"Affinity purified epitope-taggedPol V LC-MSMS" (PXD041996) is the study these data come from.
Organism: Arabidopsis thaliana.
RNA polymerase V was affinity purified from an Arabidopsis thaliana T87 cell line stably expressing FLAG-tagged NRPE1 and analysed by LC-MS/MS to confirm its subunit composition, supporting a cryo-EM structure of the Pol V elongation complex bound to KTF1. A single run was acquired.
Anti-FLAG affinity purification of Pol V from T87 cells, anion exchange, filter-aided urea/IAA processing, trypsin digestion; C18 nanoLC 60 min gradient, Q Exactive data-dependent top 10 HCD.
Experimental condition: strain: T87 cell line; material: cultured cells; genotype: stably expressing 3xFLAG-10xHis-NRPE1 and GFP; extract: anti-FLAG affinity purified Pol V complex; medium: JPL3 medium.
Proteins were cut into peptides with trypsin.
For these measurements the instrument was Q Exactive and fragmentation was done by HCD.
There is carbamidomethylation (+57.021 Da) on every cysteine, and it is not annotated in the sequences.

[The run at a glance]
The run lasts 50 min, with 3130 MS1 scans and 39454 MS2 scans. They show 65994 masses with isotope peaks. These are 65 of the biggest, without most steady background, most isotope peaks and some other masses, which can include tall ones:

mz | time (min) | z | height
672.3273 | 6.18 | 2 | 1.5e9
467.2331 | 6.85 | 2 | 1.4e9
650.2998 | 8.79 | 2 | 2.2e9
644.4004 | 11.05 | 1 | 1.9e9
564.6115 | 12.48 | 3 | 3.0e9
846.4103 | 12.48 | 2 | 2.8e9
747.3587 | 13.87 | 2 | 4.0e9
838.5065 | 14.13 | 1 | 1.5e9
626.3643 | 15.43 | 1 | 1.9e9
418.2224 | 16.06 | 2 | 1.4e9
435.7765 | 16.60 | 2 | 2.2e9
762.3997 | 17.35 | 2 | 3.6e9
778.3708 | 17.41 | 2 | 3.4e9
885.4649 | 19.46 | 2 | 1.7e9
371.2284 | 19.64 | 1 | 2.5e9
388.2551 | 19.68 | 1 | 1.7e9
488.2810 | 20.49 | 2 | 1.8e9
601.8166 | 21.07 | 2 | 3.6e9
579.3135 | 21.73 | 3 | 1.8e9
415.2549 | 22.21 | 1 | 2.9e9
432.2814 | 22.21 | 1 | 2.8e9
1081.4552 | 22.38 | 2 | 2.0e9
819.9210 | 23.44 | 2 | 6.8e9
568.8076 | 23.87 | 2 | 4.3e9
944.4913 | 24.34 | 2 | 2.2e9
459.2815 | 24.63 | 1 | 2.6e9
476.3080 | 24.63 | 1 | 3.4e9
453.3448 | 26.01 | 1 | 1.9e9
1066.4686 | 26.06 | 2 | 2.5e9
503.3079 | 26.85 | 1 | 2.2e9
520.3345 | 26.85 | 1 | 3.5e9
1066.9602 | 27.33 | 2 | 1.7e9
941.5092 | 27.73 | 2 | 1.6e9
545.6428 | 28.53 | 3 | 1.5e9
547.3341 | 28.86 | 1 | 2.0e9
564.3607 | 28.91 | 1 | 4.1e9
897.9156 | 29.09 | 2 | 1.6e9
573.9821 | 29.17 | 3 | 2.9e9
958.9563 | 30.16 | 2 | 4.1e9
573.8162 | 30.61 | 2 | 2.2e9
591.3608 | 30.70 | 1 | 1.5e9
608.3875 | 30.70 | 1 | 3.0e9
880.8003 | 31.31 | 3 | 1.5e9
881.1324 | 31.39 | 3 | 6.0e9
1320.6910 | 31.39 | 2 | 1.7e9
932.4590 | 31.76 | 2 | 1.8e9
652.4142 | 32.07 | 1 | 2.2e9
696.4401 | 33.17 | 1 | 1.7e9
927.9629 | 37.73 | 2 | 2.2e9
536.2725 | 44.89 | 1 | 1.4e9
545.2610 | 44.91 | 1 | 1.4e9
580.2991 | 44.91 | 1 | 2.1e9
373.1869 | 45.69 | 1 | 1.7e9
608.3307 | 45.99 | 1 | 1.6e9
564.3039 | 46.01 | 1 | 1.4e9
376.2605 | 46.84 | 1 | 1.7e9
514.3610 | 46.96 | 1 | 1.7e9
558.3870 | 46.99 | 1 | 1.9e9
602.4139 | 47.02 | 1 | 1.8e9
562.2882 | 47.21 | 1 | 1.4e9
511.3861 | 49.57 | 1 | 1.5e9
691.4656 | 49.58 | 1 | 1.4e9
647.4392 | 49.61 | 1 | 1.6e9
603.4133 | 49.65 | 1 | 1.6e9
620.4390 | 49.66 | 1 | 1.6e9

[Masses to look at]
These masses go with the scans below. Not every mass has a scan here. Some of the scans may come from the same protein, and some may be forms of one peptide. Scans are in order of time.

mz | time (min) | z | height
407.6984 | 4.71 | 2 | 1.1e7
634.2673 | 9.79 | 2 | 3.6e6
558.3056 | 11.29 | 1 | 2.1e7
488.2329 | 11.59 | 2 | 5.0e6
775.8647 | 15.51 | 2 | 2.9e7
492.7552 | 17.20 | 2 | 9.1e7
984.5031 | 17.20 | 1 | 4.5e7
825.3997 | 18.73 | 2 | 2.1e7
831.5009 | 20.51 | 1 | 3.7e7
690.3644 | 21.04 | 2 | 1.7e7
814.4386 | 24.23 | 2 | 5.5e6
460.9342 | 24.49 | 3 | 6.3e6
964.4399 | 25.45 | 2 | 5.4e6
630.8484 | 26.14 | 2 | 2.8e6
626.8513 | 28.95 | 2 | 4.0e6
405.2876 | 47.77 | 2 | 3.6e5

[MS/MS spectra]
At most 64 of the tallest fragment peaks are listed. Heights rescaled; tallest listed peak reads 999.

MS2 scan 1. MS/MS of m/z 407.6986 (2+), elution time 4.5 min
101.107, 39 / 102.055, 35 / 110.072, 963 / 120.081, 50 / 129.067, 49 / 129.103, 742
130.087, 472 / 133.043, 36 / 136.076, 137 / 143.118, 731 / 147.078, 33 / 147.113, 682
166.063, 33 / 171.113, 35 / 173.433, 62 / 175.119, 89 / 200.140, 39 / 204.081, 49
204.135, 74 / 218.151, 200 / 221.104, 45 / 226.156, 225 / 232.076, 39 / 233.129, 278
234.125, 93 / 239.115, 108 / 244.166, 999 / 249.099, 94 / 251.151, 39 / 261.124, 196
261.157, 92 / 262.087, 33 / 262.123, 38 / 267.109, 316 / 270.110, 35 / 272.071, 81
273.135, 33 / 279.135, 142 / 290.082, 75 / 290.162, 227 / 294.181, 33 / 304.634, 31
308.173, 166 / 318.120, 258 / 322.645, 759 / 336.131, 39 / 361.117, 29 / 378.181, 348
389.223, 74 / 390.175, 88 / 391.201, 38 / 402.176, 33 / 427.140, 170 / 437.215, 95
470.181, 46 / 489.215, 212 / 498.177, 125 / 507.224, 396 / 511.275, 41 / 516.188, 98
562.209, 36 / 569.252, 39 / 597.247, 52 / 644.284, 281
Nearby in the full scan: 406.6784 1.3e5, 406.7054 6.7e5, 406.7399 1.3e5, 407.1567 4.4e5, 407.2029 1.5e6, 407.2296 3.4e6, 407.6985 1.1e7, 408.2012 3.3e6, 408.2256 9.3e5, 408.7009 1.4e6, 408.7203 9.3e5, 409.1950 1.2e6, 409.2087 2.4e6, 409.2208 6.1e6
Assignments: y1 = 147.113, y2 = 218.151, y3 = 378.181, y4 = 507.224, y5 = 644.284, y5++ = 322.645, b2 = 171.113, b3 = 308.173, b4 = 437.215, b5 = 597.247, y1-H2O = 129.103, y1-NH3 = 130.087, y2-H2O = 200.140, y4-H2O = 489.215, b3-H2O = 290.162, a2 = 143.118, a5 = 569.252, internal CA-CO = 204.081, internal CA = 232.076, internal HE-CO = 239.115, internal HE-H2O = 249.099, internal LH = 251.151, internal EC-CO = 262.087, internal HE = 267.109, internal EC-H2O = 272.071, internal EC = 290.082, internal ECA = 361.117, internal HEC = 427.140, internal HECA = 498.177, imm K = 101.107, imm E = 102.055, imm H = 110.072, imm C(cam) = 133.043
Candidate: GLHECAK
Certainty: confident
Other contenders: nothing close
Protein: Small ribosomal subunit protein eS12z (RPS12A, Q9S9P1)

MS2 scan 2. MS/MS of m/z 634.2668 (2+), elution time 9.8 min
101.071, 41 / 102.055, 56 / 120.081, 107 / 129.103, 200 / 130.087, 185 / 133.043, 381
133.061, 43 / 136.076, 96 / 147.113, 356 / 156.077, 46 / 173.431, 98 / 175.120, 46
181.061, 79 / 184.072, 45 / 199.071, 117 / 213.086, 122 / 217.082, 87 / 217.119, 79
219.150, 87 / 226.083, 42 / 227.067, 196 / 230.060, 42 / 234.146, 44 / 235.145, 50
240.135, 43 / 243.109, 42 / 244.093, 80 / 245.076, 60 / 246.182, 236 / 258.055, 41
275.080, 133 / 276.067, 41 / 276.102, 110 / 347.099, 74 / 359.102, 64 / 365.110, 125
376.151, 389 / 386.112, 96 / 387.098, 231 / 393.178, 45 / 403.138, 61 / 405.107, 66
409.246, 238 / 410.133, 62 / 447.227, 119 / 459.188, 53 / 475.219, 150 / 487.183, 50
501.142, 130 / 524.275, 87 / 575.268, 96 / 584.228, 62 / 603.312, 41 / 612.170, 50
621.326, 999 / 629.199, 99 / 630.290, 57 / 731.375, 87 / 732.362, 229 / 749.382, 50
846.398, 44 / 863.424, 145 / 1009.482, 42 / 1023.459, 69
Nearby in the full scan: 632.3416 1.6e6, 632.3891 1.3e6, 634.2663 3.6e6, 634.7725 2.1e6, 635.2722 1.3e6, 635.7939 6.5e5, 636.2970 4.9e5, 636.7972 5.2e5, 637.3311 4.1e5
Assignments: y1 = 147.113, y2 = 246.182, y3 = 409.246, y4 = 524.275, y5 = 621.326, y6 = 749.382, y7 = 863.424, y8 = 1023.459, b2 = 245.076, b3 = 405.107, y1-H2O = 129.103, y1-NH3 = 130.087, y5-H2O = 603.312, y6-H2O = 731.375, y6-NH3 = 732.362, y7-NH3 = 846.398, b2-H2O = 227.067, b3-H2O = 387.098, b4-H2O = 501.142, b5-H2O = 629.199, a1 = 102.055, a2 = 217.082, internal PD = 213.086, internal NQ = 243.109, internal CN = 275.080, internal DC = 276.067, internal PDY = 376.151, internal CNQ = 403.138, internal PDYV = 475.219, imm Q = 101.071, imm C(cam) = 133.043, imm Y = 136.076
Candidate: EDCNQPDYVK
Certainty: confident
Other contenders: nothing close
Protein: Small ribosomal subunit protein eS12z (RPS12A, Q9S9P1) (or a close relative)

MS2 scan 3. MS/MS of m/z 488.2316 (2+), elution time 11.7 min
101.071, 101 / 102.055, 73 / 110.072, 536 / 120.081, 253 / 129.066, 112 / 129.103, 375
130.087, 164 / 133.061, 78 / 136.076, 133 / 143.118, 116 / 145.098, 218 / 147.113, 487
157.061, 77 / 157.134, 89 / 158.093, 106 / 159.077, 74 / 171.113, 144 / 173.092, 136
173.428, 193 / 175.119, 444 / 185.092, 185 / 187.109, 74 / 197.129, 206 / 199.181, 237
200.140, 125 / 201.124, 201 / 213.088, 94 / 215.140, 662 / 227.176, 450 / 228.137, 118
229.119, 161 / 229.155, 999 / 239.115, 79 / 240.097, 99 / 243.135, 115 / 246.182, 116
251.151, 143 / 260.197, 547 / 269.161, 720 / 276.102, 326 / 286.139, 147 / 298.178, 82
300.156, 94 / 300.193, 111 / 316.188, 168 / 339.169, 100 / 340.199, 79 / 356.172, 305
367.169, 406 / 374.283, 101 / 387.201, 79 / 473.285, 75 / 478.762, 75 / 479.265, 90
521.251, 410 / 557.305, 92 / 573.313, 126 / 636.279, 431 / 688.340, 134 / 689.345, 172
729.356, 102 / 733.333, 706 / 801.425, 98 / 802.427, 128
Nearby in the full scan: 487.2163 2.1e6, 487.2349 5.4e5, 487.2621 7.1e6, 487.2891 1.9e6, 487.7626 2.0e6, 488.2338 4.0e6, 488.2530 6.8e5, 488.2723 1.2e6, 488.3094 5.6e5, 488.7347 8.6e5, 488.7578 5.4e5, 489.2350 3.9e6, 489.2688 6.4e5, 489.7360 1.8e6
Assignments: y1 = 175.119, y4 = 521.251, y5 = 636.279, y6 = 733.333, y6++ = 367.169, b2 = 243.135, y1-NH3 = 158.093, a1 = 102.055, a2 = 215.140
Candidate: EIPDCVSR
Certainty: fairly confident
Other contenders: nothing close
Protein: 2-hydroxyacyl-CoA lyase (HACL, Q9LF46)

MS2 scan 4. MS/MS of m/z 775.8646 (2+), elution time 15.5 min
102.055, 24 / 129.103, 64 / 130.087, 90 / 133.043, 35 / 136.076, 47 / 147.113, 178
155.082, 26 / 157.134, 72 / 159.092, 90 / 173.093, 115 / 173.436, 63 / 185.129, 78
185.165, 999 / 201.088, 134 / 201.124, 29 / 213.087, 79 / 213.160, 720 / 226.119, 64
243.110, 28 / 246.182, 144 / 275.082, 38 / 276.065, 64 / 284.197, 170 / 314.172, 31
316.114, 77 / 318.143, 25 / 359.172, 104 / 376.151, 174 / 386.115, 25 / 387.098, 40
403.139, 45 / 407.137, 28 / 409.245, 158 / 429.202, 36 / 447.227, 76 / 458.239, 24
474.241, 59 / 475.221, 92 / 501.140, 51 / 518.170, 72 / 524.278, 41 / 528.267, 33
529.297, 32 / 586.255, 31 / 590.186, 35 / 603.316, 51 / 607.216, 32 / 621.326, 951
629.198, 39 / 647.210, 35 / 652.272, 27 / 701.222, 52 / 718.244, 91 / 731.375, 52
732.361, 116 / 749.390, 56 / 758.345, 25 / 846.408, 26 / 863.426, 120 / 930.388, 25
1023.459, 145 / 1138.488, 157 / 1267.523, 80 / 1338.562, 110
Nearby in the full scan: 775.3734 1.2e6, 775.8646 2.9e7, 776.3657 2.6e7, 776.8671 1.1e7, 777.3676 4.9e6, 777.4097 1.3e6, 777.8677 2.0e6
Against scan 2, this peptide measures about 283.20 Da heavier. Recurring here: that scan's y1, y2, y3, y4, y5, y6, y7 and y8. Moved by the same mass: that scan's b2 to 528.267 (b5 here).
Assignments: y1 = 147.113, y2 = 246.182, y3 = 409.245, y4 = 524.278, y5 = 621.326, y6 = 749.390, y7 = 863.426, y8 = 1023.459, y9 = 1138.488, y10 = 1267.523, y11 = 1338.562, b2 = 213.160, b3 = 284.197, b5 = 528.267, y1-H2O = 129.103, y1-NH3 = 130.087, y5-H2O = 603.316, y6-H2O = 731.375, y6-NH3 = 732.361, y7-NH3 = 846.408, a2 = 185.165, internal LA-CO = 157.134, internal AE-CO = 173.093, internal LA = 185.129, internal AE = 201.088, internal PD = 213.087, internal QP = 226.119, internal NQ = 243.110, internal CN = 275.082, internal DC = 276.065, internal LAE = 314.172, internal AED = 316.114, internal PDY = 376.151, internal CNQ = 403.139, internal LAED = 429.202, internal PDYV = 475.221, internal DCNQ = 518.170, imm E = 102.055, imm C(cam) = 133.043, imm Y = 136.076
Candidate: VLAEDCNQPDYVK
Certainty: confident
Other contenders: nothing close
Protein: Small ribosomal subunit protein eS12z (RPS12A, Q9S9P1) (or a close relative)

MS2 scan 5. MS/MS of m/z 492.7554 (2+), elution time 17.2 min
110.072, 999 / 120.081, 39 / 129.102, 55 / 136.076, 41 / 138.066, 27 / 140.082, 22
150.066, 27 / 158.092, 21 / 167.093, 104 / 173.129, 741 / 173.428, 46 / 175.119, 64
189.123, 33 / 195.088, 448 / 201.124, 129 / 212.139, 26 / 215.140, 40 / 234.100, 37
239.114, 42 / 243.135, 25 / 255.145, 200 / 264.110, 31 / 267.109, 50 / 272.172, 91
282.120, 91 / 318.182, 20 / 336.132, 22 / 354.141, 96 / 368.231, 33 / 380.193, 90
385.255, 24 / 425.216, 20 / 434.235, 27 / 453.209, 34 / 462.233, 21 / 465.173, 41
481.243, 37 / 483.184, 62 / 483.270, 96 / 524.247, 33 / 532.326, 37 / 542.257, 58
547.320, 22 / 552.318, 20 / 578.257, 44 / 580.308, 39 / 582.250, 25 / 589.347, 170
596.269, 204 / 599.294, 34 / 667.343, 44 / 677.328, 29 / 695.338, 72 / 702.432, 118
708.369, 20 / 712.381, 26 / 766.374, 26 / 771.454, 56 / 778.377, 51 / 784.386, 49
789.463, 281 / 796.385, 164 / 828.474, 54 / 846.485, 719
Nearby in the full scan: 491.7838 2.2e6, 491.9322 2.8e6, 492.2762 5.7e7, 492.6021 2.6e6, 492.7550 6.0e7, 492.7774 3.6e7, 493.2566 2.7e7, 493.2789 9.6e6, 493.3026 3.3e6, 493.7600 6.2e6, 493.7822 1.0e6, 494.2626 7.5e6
Assignments: y5 = 589.347, b2 = 267.109, b4 = 483.184, b5 = 596.269, y1-H2O = 129.102, b4-H2O = 465.173, b5-H2O = 578.257, a2 = 239.114, imm H = 110.072
Candidate: HEESILEK
Certainty: fairly confident
Other contenders: nothing close
Protein: Reticulon-like protein B4 (RTNLB4, Q9FFS0)
Another precursor seems to contribute: HGSLGFLPR/2 at m/z 492.28, with y1 = 175.119, b2 = 195.088, y2 = 272.172, b3 = 282.120, y3 = 385.255, y4 = 532.326, b6 = 599.294, y6 = 702.432, b7 = 712.381, y7 = 789.463, y8 = 846.485

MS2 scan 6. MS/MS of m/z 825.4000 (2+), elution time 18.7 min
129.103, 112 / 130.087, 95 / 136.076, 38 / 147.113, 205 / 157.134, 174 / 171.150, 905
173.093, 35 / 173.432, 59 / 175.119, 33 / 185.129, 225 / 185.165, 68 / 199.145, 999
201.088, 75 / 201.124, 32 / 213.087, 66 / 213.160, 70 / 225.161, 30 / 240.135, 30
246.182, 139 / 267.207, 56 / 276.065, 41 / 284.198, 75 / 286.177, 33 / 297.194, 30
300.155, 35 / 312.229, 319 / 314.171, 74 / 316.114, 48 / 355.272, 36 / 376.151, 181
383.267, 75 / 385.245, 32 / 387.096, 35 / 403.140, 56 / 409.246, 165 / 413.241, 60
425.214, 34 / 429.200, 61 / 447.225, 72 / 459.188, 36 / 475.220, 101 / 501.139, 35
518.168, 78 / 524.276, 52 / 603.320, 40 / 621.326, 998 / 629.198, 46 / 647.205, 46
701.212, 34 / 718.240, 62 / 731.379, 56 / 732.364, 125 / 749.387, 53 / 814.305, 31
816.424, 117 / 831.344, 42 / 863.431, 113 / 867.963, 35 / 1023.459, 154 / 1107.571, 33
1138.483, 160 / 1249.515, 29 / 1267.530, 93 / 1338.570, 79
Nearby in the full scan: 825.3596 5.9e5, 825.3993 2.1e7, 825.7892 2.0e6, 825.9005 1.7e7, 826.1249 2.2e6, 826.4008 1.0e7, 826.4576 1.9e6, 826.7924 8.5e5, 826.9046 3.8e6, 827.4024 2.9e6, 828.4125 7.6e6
Compared with scan 4, this peptide measures about 99.07 Da heavier. Shared peaks include that scan's y4, y5, y6, y7, y8, y9, y10 and y11. Shifted by that mass: that scan's b2 to 312.229 (b3 here), b3 to 383.267 (b4 here).
Assignments: y1 = 147.113, y2 = 246.182, y3 = 409.246, y4 = 524.276, y5 = 621.326, y6 = 749.387, y7 = 863.431, y8 = 1023.459, y9 = 1138.483, y10 = 1267.530, y11 = 1338.570, b2 = 199.145, b3 = 312.229, b4 = 383.267, y1-H2O = 129.103, y1-NH3 = 130.087, y5-H2O = 603.320, y6-H2O = 731.379, y6-NH3 = 732.364, y10-H2O = 1249.515, a2 = 171.150, a4 = 355.272, internal LA-CO = 157.134, internal AE-CO = 173.093, internal LA = 185.129, internal VL-CO = 185.165, internal AE = 201.088, internal PD = 213.087, internal VL = 213.160, internal DC = 276.065, internal VLA = 284.198, internal LAE = 314.171, internal AED = 316.114, internal PDY = 376.151, internal CNQ = 403.140, internal VLAE = 413.241, internal LAED = 429.200, internal PDYV = 475.220, internal DCNQ = 518.168, imm Y = 136.076
Candidate: VVLAEDCNQPDYVK
Certainty: confident
Other contenders: nothing close
Protein: Small ribosomal subunit protein eS12z (RPS12A, Q9S9P1)

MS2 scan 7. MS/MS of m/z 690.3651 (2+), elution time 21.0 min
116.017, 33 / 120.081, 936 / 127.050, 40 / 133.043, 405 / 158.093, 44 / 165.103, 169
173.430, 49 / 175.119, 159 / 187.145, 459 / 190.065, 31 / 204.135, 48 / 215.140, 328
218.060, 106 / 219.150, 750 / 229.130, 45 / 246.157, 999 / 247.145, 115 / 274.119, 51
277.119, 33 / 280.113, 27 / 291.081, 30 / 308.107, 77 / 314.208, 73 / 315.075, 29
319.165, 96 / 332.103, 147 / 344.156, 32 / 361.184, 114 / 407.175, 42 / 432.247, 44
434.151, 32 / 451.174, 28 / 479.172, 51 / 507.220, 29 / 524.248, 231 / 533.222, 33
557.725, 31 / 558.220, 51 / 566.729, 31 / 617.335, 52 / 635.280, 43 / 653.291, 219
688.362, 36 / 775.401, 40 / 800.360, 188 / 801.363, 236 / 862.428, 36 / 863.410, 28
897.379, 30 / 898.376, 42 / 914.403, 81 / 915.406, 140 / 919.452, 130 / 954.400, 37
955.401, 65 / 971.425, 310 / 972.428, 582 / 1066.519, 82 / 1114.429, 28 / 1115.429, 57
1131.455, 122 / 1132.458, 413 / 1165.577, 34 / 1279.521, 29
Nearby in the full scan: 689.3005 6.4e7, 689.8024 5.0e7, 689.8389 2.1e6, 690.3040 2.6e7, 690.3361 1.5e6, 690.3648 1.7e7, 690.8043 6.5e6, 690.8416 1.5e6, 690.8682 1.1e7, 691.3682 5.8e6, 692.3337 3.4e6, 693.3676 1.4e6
Assignments: y2 = 204.135, y3 = 319.165, y4 = 432.247, y7 = 688.362, y8 = 775.401, y9 = 862.428, y10 = 919.452, y11 = 1066.519, y12 = 1165.577, b2 = 215.140, b3 = 314.208, a2 = 187.145, internal SAGQ = 344.156, imm F = 120.081
Candidate: TIVFGSSAGQIN[+0.9840]GK
Certainty: fairly confident
Other contenders: nothing close
Protein: SKS6 (AXX17_At1g38570, A0A178W7S3)

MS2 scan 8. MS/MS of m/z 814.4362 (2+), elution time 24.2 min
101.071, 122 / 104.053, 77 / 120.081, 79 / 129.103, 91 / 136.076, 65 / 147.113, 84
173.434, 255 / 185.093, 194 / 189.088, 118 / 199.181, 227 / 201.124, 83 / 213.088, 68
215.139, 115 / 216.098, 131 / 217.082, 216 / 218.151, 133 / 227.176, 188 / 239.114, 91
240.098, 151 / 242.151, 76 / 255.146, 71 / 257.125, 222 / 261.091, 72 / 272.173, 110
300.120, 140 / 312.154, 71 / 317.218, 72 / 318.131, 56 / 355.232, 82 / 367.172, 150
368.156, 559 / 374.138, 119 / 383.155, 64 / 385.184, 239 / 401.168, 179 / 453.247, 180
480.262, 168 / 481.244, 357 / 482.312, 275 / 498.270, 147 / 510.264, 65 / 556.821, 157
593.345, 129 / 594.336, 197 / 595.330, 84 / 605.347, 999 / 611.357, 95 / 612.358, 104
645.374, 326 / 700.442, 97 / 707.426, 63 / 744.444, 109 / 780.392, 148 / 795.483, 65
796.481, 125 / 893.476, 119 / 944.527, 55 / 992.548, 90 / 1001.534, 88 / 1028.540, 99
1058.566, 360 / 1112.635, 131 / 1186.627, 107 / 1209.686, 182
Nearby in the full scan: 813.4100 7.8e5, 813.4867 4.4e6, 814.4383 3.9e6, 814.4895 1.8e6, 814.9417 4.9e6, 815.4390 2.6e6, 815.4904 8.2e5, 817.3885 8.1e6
Assignments: y1 = 147.113, y2 = 218.151, y3 = 317.218, y7 = 700.442, y11 = 1112.635, y11++ = 556.821, y12 = 1209.686, y12++ = 605.347, b2 = 217.082, b3 = 318.131, y1-H2O = 129.103, y2-NH3 = 201.124, b3-H2O = 300.120, b4-H2O = 401.168, a2 = 189.088
Candidate: SETTPPSIDGNVLVAK
Certainty: confident
Other contenders: nothing close
Protein: 2-hydroxyacyl-CoA lyase (HACL, Q9LF46)

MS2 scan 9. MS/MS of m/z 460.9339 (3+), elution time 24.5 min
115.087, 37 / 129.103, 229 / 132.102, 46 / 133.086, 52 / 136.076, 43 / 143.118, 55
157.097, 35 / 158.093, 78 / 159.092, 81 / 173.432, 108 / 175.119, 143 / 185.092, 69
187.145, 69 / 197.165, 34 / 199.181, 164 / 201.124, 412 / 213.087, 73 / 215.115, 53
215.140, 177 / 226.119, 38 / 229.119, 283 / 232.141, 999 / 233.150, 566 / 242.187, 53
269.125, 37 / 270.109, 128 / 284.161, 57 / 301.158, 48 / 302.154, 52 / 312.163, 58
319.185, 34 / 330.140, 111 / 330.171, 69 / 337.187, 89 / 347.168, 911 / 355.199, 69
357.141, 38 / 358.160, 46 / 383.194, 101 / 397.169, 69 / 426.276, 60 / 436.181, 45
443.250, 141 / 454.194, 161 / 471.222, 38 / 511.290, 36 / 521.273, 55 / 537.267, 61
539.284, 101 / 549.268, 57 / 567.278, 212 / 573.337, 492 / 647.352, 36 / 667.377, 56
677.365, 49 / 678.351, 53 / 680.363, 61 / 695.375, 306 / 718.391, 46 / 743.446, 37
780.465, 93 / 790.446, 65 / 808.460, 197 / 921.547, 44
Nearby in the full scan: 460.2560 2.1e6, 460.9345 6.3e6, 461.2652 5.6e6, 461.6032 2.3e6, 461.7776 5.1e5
Assignments: y1 = 175.119, y2 = 232.141, y3 = 347.168, y5 = 573.337, y7 = 743.446, b2 = 242.187, b4 = 426.276, b7 = 695.375, b8 = 808.460, b9 = 921.547, y1-NH3 = 158.093, y2-NH3 = 215.115, y3-NH3 = 330.140, b7-H2O = 677.365, b7-NH3 = 678.351, b8-H2O = 790.446, a7 = 667.377, a8 = 780.465, internal PS-CO = 157.097, internal PS = 185.092, internal IN[+0.9840]-CO = 201.124, internal PD = 213.087, internal IN[+0.9840] = 229.119, internal PDG = 270.109, internal SPDG = 357.141, internal PDGI = 383.194, internal PSPDG = 454.194, internal PSPDGI = 567.278
Candidate: KLPSPDGILIN[+0.9840]GR
Certainty: confident
Other contenders: nothing close
Protein: SKS6 (AXX17_At1g38570, A0A178W7S3)

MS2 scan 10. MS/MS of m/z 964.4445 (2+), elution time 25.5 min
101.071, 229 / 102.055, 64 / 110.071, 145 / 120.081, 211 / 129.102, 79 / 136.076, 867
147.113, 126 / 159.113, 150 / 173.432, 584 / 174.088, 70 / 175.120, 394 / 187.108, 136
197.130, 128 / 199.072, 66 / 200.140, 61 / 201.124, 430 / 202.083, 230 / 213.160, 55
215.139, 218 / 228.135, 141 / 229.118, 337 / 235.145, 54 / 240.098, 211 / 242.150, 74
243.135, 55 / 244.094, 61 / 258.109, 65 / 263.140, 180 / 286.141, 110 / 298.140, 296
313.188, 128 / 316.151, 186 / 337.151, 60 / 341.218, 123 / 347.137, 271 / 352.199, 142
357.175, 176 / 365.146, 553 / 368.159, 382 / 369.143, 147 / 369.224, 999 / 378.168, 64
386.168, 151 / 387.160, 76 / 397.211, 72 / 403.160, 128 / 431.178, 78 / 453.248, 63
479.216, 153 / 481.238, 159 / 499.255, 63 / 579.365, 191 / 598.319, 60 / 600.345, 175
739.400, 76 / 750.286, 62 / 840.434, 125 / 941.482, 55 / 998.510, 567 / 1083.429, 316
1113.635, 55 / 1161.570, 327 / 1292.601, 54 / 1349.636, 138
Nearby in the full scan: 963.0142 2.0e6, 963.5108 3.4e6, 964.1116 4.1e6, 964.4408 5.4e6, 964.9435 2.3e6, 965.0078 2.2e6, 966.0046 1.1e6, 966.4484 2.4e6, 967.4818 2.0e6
Assignments: y1 = 175.120, y3 = 369.224, y5 = 579.365, y6 = 739.400, y7 = 840.434, y8 = 941.482, y9 = 998.510, y10 = 1161.570, y11 = 1292.601, y12 = 1349.636, b2 = 202.083, b3 = 365.146, y3-NH3 = 352.199, b3-H2O = 347.137, b7-NH3 = 750.286, a2 = 174.088, a3 = 337.151, internal YV-CO = 235.145, internal YV = 263.140, internal YVD = 378.168, imm Y = 136.076
Candidate: NSYVDGMYGTTCPIPPR
Certainty: confident
Other contenders: nothing close
Protein: SKS6 (AXX17_At1g38570, A0A178W7S3)

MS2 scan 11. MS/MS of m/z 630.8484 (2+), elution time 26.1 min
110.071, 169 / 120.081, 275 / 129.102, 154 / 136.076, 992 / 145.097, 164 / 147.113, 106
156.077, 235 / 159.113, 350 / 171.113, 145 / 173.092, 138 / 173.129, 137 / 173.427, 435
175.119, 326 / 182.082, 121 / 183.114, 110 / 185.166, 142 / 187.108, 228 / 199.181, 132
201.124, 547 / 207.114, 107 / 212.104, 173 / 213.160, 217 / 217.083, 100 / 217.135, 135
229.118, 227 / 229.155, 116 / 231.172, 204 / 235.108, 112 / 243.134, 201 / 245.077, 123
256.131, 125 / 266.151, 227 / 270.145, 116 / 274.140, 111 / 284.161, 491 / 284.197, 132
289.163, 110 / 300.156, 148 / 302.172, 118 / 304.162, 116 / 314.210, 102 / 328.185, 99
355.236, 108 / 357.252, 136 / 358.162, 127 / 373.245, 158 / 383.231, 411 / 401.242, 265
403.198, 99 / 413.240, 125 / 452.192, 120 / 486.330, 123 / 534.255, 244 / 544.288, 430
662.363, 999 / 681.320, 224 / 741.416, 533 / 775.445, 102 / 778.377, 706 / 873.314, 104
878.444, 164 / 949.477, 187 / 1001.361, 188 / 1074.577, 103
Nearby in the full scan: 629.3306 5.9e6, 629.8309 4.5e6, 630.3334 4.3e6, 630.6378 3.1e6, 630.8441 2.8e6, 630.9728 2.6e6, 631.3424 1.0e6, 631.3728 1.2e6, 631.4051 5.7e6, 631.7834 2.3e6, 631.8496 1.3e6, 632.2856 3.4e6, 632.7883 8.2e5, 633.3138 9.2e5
Assignments: y1 = 147.113, y3 = 357.252, y7 = 741.416, y10 = 1074.577, b2 = 187.108, b3 = 274.140, y1-H2O = 129.102, b3-H2O = 256.131, b4-H2O = 403.198, a2 = 159.113, imm F = 120.081
Candidate: SVSFVPADTPLK
Certainty: leaning
Other contenders: nothing close
Protein: SKS6 (AXX17_At1g38570, A0A178W7S3), if the peptide is right

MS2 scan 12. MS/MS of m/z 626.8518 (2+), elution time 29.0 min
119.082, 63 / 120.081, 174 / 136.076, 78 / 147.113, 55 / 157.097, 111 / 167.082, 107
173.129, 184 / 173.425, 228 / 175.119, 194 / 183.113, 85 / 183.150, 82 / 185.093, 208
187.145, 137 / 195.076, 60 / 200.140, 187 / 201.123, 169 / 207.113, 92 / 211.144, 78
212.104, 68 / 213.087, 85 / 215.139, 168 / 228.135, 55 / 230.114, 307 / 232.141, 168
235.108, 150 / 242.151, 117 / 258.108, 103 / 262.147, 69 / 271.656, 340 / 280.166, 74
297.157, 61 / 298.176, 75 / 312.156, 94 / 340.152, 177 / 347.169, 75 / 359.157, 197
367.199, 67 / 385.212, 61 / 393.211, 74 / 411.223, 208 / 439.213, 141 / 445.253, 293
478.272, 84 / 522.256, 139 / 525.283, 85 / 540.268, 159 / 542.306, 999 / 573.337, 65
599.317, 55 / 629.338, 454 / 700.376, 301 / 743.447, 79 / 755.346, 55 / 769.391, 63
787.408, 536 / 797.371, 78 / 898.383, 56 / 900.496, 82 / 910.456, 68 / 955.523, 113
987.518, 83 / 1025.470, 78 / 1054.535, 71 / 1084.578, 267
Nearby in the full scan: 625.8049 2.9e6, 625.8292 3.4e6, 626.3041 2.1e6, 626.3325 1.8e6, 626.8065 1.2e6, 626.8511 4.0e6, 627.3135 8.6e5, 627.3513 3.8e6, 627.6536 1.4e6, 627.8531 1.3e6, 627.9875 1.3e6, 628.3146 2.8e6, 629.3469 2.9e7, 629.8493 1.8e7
Against scan 9, this peptide measures about 128.09 Da lighter. Recurring here: scan 9's y1, y2, y3, y5 and y7.
Assignments: y1 = 175.119, y2 = 232.141, y3 = 347.169, y5 = 573.337, y7 = 743.447, y9 = 955.523, y9++ = 478.272, b2 = 211.144, b3 = 298.176, b3-H2O = 280.166, a2 = 183.150
Candidate: LPSPDGILIN[+0.9840]GR
Certainty: fairly confident
Other contenders: nothing close
Protein: SKS6 (AXX17_At1g38570, A0A178W7S3)

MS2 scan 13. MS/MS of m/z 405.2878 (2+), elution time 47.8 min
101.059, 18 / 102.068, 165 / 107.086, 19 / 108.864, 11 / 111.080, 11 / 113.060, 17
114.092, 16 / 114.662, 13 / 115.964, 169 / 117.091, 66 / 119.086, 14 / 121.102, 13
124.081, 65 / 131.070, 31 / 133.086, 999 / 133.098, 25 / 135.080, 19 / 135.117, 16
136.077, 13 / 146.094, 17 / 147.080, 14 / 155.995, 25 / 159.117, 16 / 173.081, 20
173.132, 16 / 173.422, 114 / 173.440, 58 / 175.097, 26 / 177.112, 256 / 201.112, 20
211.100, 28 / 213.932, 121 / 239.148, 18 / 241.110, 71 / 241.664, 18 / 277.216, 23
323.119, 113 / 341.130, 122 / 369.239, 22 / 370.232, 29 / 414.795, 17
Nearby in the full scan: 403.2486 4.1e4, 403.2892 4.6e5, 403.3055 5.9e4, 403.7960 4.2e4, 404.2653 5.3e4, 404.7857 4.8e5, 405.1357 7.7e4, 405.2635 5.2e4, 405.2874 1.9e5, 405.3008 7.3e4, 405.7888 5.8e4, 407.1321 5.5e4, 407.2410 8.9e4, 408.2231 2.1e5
Assignments: -
Candidate: no confident match

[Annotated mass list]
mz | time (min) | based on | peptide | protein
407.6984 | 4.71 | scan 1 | GLHECAK | RPS12A
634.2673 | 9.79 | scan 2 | EDCNQPDYVK | RPS12A (or a close relative)
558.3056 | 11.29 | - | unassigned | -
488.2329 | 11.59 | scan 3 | EIPDCVSR | HACL
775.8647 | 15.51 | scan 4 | VLAEDCNQPDYVK | RPS12A (or a close relative)
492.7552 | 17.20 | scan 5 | HEESILEK | RTNLB4
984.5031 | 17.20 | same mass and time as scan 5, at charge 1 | HEESILEK | RTNLB4
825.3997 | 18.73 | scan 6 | VVLAEDCNQPDYVK | RPS12A
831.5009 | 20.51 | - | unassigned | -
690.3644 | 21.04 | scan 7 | TIVFGSSAGQIN[+0.9840]GK | SKS6 (A0A178W7S3)
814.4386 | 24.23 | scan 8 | SETTPPSIDGNVLVAK | HACL
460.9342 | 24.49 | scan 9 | KLPSPDGILIN[+0.9840]GR | SKS6 (A0A178W7S3)
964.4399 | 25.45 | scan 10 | NSYVDGMYGTTCPIPPR | SKS6 (A0A178W7S3)
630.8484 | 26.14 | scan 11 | SVSFVPADTPLK (uncertain) | SKS6 (A0A178W7S3), if the peptide is right
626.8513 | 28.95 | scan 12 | LPSPDGILIN[+0.9840]GR | SKS6 (A0A178W7S3)
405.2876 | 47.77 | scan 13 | unassigned | -

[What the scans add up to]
- Scans 1, 2, 4 and 6: 4 peptides of Small ribosomal subunit protein eS12z (RPS12A, Q9S9P1). These scans cover residues 47-53 and 63-76 of its 144 residues. 2 of the peptides could also come from a close relative.
- Scans 3 and 8: 2 peptides of 2-hydroxyacyl-CoA lyase (HACL, Q9LF46). These scans cover residues 5-20 and 144-151 of its 572 residues.
- Scans 7, 9, 10 and 12: 4 peptides of SKS6 (AXX17_At1g38570, A0A178W7S3). These scans cover residues 93-109, 186-198 and 350-363 of its 542 residues. Scan 11 may belong here too.